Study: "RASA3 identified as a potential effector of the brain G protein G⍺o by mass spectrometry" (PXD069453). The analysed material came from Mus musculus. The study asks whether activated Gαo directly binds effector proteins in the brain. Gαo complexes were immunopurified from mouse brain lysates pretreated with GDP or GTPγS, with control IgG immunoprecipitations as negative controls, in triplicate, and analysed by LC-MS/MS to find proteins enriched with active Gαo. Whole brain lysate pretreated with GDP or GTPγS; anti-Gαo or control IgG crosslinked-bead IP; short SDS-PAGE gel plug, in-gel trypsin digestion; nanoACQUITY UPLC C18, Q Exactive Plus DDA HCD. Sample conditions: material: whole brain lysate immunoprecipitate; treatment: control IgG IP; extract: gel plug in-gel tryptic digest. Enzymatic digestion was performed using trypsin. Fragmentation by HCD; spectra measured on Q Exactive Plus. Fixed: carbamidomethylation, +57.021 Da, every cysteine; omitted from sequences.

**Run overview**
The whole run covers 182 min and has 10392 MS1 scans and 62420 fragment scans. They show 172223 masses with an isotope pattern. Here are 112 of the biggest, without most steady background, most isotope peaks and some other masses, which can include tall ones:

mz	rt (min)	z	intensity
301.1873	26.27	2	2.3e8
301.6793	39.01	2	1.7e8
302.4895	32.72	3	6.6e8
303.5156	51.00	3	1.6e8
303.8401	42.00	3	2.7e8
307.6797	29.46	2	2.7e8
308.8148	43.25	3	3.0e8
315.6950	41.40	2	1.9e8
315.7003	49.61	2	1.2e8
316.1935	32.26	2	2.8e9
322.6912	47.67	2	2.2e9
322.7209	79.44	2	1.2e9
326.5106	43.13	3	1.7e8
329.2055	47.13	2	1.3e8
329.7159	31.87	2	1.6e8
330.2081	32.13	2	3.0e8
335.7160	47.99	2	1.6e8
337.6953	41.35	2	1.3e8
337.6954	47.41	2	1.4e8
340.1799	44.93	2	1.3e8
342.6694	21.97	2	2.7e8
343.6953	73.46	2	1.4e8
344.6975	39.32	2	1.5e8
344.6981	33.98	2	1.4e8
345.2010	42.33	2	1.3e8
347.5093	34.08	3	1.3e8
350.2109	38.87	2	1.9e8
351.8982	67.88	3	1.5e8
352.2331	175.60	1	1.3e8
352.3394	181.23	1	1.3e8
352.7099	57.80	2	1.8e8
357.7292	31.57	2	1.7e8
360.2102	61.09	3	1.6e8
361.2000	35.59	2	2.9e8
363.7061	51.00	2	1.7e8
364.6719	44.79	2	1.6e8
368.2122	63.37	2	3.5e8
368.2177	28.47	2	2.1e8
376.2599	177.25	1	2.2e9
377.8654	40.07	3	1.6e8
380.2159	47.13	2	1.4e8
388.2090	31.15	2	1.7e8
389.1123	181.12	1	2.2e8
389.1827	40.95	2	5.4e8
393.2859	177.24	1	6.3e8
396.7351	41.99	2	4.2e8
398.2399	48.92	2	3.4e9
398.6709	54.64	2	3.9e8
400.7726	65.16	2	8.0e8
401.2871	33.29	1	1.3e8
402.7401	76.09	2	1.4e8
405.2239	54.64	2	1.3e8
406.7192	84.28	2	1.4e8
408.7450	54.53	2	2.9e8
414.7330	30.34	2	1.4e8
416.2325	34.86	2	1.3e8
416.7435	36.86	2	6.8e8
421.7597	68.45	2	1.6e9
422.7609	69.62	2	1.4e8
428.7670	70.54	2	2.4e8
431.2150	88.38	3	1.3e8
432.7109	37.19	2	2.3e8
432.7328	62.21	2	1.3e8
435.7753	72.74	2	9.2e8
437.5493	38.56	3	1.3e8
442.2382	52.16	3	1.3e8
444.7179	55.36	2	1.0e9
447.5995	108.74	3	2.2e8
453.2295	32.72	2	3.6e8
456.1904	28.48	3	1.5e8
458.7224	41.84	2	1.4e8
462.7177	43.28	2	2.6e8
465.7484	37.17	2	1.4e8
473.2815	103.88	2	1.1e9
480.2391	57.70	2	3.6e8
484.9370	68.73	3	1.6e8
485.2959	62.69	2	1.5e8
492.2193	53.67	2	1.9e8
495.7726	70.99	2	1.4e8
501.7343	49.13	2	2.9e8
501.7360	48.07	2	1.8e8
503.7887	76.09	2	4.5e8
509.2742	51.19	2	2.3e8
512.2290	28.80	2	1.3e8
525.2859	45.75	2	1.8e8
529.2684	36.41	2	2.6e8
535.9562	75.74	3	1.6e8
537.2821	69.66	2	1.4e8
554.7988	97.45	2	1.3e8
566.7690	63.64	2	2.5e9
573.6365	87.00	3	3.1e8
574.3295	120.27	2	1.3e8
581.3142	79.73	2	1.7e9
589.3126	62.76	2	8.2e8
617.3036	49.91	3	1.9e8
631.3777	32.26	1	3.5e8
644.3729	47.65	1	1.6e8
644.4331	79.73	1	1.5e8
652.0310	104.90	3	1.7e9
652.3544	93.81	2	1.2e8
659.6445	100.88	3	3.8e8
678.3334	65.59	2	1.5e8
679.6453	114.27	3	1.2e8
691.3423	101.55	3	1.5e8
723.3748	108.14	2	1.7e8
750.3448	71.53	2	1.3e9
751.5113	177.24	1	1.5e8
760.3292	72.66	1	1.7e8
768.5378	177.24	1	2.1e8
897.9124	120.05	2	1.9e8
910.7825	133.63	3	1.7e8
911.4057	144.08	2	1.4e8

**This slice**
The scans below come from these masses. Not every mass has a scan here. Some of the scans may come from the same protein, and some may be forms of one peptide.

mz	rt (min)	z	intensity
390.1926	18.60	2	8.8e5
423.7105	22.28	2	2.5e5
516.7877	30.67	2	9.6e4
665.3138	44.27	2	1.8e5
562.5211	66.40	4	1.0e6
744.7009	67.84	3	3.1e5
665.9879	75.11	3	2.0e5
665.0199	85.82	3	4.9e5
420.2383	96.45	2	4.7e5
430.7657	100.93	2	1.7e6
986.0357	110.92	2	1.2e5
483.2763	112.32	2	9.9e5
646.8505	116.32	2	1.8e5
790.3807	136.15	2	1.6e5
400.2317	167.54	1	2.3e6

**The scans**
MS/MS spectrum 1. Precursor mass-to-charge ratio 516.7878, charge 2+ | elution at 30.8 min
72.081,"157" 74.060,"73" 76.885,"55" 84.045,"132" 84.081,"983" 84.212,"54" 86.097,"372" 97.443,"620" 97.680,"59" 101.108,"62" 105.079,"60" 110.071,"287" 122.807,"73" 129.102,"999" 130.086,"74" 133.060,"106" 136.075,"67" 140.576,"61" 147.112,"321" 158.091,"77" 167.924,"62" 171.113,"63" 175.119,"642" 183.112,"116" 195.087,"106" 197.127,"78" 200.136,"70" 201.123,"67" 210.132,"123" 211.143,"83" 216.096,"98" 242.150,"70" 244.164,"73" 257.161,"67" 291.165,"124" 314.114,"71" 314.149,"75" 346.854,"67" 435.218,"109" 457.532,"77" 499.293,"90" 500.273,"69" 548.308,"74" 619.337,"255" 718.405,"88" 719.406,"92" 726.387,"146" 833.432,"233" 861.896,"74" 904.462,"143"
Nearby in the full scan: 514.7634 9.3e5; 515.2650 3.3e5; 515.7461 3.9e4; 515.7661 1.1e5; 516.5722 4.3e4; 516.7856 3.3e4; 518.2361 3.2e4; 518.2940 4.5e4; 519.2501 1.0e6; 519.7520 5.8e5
Sequence: KADVALGSSGK (confidence 99%)
Source protein: Microtubule cross-linking factor 2 (Mtcl2, E1U8D0)
Matched peaks:
Imm-V	72.081
Imm-K-NH3	84.081
Imm-L/I	86.097
a1	101.108
y1-H2O	129.102
y1-NH3	130.086
y1	147.112
b2-NH3	183.112
b2	200.136
int ALG	242.150
y3	291.165
y5	435.218
y7	619.337
y8	718.405
y9	833.432
y10	904.462

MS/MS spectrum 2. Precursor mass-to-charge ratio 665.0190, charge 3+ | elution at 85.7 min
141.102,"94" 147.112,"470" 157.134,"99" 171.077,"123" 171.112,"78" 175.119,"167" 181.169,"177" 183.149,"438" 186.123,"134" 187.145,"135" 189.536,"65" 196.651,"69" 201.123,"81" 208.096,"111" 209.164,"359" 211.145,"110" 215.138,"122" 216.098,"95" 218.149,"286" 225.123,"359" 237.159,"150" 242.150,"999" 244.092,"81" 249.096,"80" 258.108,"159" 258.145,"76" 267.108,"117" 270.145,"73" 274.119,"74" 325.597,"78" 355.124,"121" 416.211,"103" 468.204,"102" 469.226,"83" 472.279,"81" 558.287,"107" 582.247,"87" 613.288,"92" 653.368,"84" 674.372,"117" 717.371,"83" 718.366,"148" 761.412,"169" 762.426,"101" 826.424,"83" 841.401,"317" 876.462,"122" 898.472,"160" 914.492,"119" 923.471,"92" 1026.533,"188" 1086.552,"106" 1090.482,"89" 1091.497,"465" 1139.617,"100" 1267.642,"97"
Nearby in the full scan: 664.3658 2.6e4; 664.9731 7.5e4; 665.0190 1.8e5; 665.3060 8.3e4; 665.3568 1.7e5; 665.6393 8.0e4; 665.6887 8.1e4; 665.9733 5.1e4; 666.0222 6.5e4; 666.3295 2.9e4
Sequence: LQENLQQLQHSTNQLAK (confidence 99%)
Source protein: Syntaxin-12 (Stx12, Q9ER00)
Matched peaks:
y1	147.112
y2-NH3	201.123
y2	218.149
b2-NH3	225.123
b2	242.150
b4-NH3	468.204
y6	674.372
y7	761.412
y15^2	876.462
y8	898.472
y9	1026.533
y10	1139.617

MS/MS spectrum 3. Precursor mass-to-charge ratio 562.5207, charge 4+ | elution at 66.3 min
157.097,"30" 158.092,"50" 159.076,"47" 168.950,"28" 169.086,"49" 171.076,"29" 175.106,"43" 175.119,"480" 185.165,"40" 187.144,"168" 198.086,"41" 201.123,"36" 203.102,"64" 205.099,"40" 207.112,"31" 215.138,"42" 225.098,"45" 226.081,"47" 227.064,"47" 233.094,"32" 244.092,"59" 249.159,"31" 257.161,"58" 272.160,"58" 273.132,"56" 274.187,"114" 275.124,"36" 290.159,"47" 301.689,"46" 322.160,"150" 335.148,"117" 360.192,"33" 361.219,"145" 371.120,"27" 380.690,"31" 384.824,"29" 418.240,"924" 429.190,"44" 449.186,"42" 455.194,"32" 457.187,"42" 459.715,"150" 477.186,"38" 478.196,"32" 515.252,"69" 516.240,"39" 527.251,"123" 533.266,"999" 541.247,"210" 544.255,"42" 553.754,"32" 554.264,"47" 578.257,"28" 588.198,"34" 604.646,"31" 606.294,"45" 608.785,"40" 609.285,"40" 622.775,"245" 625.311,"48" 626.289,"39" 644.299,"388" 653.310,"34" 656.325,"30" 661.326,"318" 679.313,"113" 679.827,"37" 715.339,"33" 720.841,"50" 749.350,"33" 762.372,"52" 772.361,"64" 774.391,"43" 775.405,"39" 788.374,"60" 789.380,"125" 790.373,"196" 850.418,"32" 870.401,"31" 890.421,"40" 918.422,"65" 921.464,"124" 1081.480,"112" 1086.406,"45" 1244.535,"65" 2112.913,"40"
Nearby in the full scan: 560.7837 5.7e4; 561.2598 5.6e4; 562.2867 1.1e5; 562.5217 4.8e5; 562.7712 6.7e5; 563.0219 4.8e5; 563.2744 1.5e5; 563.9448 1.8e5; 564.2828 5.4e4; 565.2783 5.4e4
Sequence: MTSHPVHQYYLTGAQDGSVR (confidence 99%)
Source protein: DmX-like protein 2 (Dmxl2, Q8BPN8)
Matched peaks:
y1-NH3	158.092
int TG	159.076
y1	175.119
int LT-CO	187.144
a2	205.099
int LT	215.138
int SH	225.098
b2	233.094
int QD	244.092
y2-NH3	257.161
int LTG	272.160
y2	274.187
y6-H2O^2	322.160
y3	361.219
y4	418.240
a4	429.190
int QYY	455.194
b4	457.187
b8^2	459.715
y5-H2O	515.252
y5-NH3	516.240
y5	533.266
b9^2	541.247
b10^2	622.775
a6	625.311
y6-NH3	644.299
b6	653.310
y12-H2O^2	656.325
y6	661.326
b11^2	679.313
y7-NH3	715.339
b12-H2O^2	720.841
b13-H2O^2	749.350
a7	762.372
b7-H2O	772.361
int PVHQYY	788.374
y8	789.380
b7	790.373
y9	890.421
b8	918.422
b9	1081.480
b10	1244.535

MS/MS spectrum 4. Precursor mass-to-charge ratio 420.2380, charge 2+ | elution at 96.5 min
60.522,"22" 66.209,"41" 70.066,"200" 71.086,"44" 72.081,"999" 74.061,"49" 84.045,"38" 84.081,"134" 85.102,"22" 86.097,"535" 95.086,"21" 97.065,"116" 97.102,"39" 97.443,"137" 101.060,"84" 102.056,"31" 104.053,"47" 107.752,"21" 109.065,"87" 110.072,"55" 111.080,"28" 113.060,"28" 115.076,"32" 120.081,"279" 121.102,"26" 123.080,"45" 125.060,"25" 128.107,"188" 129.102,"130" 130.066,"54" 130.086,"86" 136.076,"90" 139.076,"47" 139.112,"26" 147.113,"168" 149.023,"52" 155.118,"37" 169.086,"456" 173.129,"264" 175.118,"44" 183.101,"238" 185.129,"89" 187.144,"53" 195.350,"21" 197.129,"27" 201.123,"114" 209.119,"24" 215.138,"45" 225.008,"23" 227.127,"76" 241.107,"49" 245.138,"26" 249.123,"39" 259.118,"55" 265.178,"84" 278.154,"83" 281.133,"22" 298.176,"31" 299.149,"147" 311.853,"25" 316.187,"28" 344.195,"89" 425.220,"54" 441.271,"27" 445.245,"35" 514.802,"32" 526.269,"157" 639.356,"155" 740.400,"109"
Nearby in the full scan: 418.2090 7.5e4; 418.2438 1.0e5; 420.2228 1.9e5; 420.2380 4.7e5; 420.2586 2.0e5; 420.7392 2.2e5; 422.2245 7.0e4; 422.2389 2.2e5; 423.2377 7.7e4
Sequence: VTITFMK (confidence 99%)
Source protein: Serine/threonine-protein phosphatase 5 (Ppp5c, Q60676)
Matched peaks:
Imm-V	72.081
Imm-T	74.061
Imm-K-NH3	84.081
Imm-L/I	86.097
Imm-M	104.053
Imm-F	120.081
y1-H2O	129.102
y1-NH3	130.086
y1	147.113
a2	173.129
int TI-CO	187.144
int TI-H2O	197.129
b2	201.123
int TI	215.138
int TF	249.123
y2	278.154
int TIT-H2O	298.176
int TIT	316.187
y3	425.220
y4	526.269
y5	639.356
y6	740.400

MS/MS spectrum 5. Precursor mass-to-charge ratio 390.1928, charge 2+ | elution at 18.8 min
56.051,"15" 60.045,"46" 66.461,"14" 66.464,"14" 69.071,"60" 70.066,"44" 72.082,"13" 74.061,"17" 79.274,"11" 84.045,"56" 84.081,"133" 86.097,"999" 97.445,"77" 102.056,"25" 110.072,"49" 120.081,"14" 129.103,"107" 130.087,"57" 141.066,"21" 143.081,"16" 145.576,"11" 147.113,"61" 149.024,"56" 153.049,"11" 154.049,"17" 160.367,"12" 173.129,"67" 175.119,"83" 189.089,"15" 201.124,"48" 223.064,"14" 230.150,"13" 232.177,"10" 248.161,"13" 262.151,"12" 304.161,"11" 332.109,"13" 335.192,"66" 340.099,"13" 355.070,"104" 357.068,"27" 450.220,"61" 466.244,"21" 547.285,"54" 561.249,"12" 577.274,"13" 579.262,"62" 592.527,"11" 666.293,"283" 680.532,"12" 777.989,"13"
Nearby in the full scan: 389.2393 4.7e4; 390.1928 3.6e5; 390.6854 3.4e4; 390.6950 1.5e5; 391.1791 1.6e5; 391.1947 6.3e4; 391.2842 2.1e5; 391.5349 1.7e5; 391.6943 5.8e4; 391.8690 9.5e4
Sequence: ISEDSTK (confidence 99%)
Source protein: DmX-like protein 2 (Dmxl2, Q8BPN8)
Matched peaks:
Imm-S	60.045
Imm-T	74.061
Imm-E-H2O	84.045
Imm-K-NH3	84.081
Imm-L/I	86.097
Imm-E	102.056
y1-H2O	129.103
y1-NH3	130.087
y1	147.113
a2	173.129
int ST	189.089
b2	201.124
y2-H2O	230.150
y2	248.161
int SED	332.109
y3	335.192
y4	450.220
y5-H2O	561.249
y5	579.262
y6	666.293

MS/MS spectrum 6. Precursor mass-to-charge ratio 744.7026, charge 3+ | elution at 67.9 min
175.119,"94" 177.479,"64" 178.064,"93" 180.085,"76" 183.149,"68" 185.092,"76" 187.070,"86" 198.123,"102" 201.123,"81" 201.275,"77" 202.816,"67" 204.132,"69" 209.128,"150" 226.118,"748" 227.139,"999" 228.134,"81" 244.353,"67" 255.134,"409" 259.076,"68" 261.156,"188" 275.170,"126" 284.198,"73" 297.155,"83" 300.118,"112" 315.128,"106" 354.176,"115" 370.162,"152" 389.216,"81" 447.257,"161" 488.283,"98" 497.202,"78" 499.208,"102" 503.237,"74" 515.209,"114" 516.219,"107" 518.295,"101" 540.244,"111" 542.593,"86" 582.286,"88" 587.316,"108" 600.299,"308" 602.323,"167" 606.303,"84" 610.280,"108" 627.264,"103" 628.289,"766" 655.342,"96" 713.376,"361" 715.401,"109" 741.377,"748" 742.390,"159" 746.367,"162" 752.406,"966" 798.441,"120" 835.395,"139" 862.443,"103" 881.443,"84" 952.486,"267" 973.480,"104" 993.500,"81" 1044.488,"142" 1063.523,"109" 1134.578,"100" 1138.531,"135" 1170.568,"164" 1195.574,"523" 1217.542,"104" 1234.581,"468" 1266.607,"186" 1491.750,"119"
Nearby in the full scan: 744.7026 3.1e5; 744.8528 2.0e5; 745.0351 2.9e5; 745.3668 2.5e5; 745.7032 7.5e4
Sequence: LPSDSAGIPQAGGEAEPHATAAGK (confidence 99%)
Source protein: Zinc finger and BTB domain-containing protein 18 (Zbtb18, Q9WUK6)
Matched peaks:
a2	183.149
y2	204.132
y3	275.170
int PQA	297.155
int PSD	300.118
int AGGE	315.128
int PQAG	354.176
y5	447.257
int PSDSAG	515.209
y6	518.295
int PQAGGE	540.244
a7	600.299
b7-H2O	610.280
b7	628.289
y7	655.342
b8	741.377
y16^2	746.367
y8	752.406
y9	881.443
y10	952.486
y11-H2O	1063.523
y12	1138.531
y13	1195.574
y14	1266.607

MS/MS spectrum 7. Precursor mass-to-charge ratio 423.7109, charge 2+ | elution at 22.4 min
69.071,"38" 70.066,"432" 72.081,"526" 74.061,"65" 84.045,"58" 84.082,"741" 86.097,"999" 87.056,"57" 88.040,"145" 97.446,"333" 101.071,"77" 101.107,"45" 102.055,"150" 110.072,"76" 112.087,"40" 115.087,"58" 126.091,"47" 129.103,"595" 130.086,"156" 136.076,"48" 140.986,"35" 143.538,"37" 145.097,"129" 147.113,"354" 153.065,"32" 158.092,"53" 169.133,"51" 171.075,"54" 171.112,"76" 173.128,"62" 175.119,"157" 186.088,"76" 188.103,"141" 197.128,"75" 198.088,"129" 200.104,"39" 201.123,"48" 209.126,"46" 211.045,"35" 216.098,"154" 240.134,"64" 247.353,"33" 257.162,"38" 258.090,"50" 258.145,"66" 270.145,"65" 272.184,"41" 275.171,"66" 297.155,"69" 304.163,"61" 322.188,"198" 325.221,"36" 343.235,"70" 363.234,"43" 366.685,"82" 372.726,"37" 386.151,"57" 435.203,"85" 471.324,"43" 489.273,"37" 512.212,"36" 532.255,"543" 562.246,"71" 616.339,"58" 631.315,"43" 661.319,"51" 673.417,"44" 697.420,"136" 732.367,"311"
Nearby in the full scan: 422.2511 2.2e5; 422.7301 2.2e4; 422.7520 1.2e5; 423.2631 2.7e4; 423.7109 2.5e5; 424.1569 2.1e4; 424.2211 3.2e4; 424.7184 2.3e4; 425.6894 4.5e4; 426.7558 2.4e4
Sequence: NTVPCQK (confidence 99%)
Source protein: Glutamate receptor ionotropic, NMDA 2B (Grin2b, Q01097)
Matched peaks:
Imm-P	70.066
Imm-V	72.081
Imm-T	74.061
Imm-Q-NH3	84.045
Imm-K-NH3	84.082
a1	87.056
Imm-Q	101.071
Imm-K	101.107
y1-H2O	129.103
y1-NH3	130.086
y1	147.113
a2	188.103
b2-H2O	198.088
b2	216.098
y2-H2O	257.162
y2-NH3	258.145
y2	275.171
b3-H2O	297.155
y6^2	366.685
int PCQ	386.151
y3	435.203
y4	532.255
y5	631.315
y6	732.367

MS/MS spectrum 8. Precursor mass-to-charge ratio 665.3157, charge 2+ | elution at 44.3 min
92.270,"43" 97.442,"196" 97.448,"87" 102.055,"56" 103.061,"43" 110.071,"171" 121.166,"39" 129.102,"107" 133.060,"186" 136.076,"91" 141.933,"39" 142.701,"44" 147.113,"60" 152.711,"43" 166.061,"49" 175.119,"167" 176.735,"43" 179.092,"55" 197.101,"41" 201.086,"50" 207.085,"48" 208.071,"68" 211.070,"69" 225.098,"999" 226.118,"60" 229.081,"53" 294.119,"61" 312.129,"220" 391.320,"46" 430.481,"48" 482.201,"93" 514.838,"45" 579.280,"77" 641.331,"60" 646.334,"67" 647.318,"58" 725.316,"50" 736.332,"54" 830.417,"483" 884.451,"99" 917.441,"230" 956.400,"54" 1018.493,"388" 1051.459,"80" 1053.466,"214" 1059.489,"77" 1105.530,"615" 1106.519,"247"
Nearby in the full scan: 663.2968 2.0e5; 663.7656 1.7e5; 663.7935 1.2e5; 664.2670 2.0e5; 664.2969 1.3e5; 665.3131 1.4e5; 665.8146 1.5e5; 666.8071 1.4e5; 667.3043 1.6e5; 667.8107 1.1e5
Sequence: SHSTSPSPVSMGR (confidence 99%)
Source protein: Neuronal tyrosine-phosphorylated phosphoinositide-3-kinase adapter 2 (Nyap2, Q8BM65)
Matched peaks:
Imm-H	110.071
y1	175.119
a2	197.101
b2-H2O	207.085
b2	225.098
b3-H2O	294.119
b3	312.129
b5-H2O	482.201
y6	646.334
y8	830.417
y9	917.441
y10	1018.493
y11	1105.530

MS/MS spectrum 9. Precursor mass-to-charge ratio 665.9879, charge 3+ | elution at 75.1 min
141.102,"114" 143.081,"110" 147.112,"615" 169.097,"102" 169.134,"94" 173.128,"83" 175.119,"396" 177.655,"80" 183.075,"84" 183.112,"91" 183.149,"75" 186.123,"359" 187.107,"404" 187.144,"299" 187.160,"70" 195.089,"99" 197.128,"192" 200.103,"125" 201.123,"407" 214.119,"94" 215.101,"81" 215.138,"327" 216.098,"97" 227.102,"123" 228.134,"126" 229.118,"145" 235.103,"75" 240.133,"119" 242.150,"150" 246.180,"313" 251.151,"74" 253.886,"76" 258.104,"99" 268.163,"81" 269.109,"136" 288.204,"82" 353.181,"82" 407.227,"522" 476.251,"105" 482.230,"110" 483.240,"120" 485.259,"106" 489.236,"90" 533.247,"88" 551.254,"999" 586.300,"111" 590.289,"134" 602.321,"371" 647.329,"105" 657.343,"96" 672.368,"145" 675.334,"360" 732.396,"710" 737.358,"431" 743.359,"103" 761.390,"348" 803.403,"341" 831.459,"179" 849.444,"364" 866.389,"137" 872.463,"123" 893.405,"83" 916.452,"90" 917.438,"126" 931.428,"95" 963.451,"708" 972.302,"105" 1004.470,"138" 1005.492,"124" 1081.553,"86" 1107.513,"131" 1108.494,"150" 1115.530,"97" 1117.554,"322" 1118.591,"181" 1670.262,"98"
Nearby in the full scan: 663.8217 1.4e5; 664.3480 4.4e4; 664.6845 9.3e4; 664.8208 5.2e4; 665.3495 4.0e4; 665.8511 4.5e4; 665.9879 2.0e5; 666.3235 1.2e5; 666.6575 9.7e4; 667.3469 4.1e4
Sequence: HGSPTAPIGAGSPEFTEQGR (confidence 99%)
Source protein: Pleckstrin homology domain-containing family A member 7 (Plekha7, Q3UIL6)
Matched peaks:
y1	175.119
b2	195.089
int AGS	216.098
int IGA	242.150
int PIG	268.163
y8^2	482.230
y4	489.236
b6-H2O	533.247
b6	551.254
y5	590.289
y6	737.358
b8	761.390
y7	866.389
y8	963.451
y10	1107.513

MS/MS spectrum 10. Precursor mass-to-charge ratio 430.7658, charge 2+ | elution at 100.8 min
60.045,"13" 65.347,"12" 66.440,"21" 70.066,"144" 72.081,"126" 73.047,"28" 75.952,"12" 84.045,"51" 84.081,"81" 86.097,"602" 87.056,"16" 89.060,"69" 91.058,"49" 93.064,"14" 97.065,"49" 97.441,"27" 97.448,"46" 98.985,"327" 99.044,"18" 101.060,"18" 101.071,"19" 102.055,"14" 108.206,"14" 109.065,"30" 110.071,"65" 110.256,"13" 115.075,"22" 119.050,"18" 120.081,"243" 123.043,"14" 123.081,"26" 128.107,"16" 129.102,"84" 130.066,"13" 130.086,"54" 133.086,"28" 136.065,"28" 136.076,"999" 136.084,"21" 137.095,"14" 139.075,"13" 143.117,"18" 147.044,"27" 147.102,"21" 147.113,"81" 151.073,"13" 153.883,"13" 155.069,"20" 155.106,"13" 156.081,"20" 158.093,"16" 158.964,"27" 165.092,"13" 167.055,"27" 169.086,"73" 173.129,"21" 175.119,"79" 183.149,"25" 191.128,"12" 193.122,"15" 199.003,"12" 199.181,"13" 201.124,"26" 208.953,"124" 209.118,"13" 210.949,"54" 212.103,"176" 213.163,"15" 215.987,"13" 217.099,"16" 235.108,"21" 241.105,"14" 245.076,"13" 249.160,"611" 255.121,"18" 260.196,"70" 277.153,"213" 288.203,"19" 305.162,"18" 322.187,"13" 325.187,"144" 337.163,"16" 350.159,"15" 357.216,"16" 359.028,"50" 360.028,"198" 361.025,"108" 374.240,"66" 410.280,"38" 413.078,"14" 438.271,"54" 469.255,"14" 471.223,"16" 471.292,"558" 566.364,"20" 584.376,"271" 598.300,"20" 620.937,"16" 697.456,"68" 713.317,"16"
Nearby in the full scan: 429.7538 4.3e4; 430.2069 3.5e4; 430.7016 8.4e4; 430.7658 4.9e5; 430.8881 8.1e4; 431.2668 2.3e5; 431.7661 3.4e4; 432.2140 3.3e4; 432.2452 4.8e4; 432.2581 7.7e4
Sequence: YLIPNIK (confidence 99%)
Source protein: DmX-like protein 2 (Dmxl2, Q8BPN8)
Matched peaks:
Imm-P	70.066
Imm-K-NH3	84.081
Imm-L/I	86.097
Imm-N	87.056
y1-H2O	129.102
y1-NH3	130.086
Imm-Y	136.076
y1	147.113
int PN	212.103
a2	249.160
y2	260.196
b2	277.153
int IPN	325.187
y3-NH3	357.216
y3	374.240
int LIPN	438.271
y4	471.292
y5	584.376
y6	697.456

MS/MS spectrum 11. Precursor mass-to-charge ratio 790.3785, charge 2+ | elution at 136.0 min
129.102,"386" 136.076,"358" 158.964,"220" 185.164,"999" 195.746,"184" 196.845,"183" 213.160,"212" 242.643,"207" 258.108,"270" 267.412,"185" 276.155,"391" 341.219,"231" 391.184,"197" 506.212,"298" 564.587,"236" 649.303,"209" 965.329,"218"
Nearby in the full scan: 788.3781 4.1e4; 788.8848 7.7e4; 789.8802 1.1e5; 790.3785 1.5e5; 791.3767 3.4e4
Sequence: VLQELEDFVDDKE picked at isotope +1 (confidence 90%)
Source protein: Protein LRATD1 (Lratd1, Q9D650)
Matched peaks:
a2	185.164
b2	213.160
int QE	258.108
y2	276.155
b3	341.219
y3	391.184
y4	506.212

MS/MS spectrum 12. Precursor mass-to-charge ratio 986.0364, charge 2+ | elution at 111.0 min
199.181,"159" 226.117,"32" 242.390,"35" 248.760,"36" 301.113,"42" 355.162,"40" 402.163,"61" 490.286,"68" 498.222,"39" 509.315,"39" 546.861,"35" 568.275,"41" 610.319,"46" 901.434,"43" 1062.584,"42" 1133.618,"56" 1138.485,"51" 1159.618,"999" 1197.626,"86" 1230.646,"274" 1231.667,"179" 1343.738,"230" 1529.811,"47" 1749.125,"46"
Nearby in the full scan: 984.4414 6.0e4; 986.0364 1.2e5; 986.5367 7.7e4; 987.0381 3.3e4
Sequence: IITNGELAPQETTITEIK (confidence 90%)
Source protein: Adenylate kinase isoenzyme 5 (Ak5, Q920P5)
Matched peaks:
a2	199.181
int PQ	226.117
int NGE	301.113
int PQE	355.162
int TNGE	402.163
y4	490.286
b6-H2O	610.319
y9	1062.584
y10	1159.618
y11	1230.646
y12	1343.738
y14	1529.811

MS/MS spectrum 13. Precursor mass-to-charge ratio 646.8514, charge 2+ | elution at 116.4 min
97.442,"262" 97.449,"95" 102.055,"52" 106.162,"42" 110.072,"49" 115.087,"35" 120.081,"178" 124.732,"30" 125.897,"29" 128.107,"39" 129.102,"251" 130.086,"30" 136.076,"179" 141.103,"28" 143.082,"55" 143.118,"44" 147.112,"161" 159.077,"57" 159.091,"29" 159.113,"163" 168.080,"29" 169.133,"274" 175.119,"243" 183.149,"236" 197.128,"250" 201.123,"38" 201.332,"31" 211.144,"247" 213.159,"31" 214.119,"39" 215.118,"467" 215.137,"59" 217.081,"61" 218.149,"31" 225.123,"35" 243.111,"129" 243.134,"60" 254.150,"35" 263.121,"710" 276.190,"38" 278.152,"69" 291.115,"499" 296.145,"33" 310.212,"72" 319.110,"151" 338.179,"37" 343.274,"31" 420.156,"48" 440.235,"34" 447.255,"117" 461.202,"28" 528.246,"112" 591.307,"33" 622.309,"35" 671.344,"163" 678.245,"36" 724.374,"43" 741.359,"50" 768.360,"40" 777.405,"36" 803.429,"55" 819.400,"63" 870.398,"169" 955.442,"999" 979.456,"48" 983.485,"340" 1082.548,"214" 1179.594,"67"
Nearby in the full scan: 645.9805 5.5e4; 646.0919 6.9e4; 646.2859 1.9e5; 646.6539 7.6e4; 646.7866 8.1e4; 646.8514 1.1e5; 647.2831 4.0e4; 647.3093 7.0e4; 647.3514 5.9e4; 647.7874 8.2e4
Sequence: LPVLENVSYMK (confidence 99%)
Source protein: Neuronal tyrosine-phosphorylated phosphoinositide-3-kinase adapter 2 (Nyap2, Q8BM65)
Matched peaks:
Imm-E	102.055
y1-H2O	129.102
y1-NH3	130.086
Imm-Y	136.076
y1	147.112
a2	183.149
b2	211.144
y2	278.152
b3	310.212
y4	528.246
y6	741.359
y7	870.398
y8	983.485
y9	1082.548
y10	1179.594

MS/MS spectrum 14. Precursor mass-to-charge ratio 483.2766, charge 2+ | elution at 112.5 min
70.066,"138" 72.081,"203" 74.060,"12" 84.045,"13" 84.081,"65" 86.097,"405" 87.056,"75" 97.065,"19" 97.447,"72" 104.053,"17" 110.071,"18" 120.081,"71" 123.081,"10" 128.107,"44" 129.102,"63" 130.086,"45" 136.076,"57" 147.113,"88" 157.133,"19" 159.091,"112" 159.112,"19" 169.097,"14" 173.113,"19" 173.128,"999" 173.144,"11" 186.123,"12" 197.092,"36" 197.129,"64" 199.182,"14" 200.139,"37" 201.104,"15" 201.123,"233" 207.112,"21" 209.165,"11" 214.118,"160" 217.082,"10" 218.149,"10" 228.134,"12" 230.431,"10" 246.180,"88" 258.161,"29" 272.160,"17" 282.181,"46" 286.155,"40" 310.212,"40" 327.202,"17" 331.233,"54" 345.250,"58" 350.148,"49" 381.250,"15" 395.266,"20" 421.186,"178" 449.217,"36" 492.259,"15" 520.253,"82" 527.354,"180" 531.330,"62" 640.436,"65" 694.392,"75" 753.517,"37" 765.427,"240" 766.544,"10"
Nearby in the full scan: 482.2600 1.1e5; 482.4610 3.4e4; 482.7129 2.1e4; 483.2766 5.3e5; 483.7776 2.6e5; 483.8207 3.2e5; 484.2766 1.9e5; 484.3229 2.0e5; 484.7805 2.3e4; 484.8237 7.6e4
Sequence: SLAYWVVK (confidence 99%)
Source protein: DmX-like protein 2 (Dmxl2, Q8BPN8)
Matched peaks:
Imm-V	72.081
Imm-K-NH3	84.081
Imm-L/I	86.097
y1-H2O	129.102
y1-NH3	130.086
Imm-Y	136.076
y1	147.113
Imm-W	159.091
a2	173.128
b2	201.123
y2	246.180
int WV-CO	258.161
b3	272.160
int WV	286.155
y3	345.250
int YW	350.148
int AYW	421.186
int YWV	449.217
int AYWV	520.253
y4	531.330
y5	694.392
y6	765.427

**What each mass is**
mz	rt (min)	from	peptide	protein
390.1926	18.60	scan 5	ISEDSTK	Dmxl2
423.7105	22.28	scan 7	NTVPCQK	Grin2b
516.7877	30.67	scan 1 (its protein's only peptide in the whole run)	KADVALGSSGK	Mtcl2 (rests on one peptide)
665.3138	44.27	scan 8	SHSTSPSPVSMGR	Nyap2
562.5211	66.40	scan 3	MTSHPVHQYYLTGAQDGSVR	Dmxl2
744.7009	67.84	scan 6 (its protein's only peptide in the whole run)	LPSDSAGIPQAGGEAEPHATAAGK	Zbtb18 (rests on one peptide)
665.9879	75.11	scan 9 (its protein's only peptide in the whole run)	HGSPTAPIGAGSPEFTEQGR	Plekha7 (rests on one peptide)
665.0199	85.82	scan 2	LQENLQQLQHSTNQLAK	Stx12
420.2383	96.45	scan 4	VTITFMK	Ppp5c
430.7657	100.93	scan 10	YLIPNIK	Dmxl2
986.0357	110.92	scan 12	IITNGELAPQETTITEIK	Ak5
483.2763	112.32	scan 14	SLAYWVVK	Dmxl2
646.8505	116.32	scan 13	LPVLENVSYMK	Nyap2
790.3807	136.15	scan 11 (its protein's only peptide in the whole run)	VLQELEDFVDDKE picked at isotope +1	Lratd1 (rests on one peptide)
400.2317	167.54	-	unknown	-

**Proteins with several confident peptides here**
- Scans 3, 5, 10 and 14: 4 peptides of DmX-like protein 2 (Dmxl2, Q8BPN8). These scans cover residues 1161-1167, 1444-1450, 1798-1805 and 2765-2784 of its 3032 residues.
- Scans 8 and 13: 2 peptides of Neuronal tyrosine-phosphorylated phosphoinositide-3-kinase adapter 2 (Nyap2, Q8BM65). These scans cover residues 395-405 and 461-473 of its 682 residues.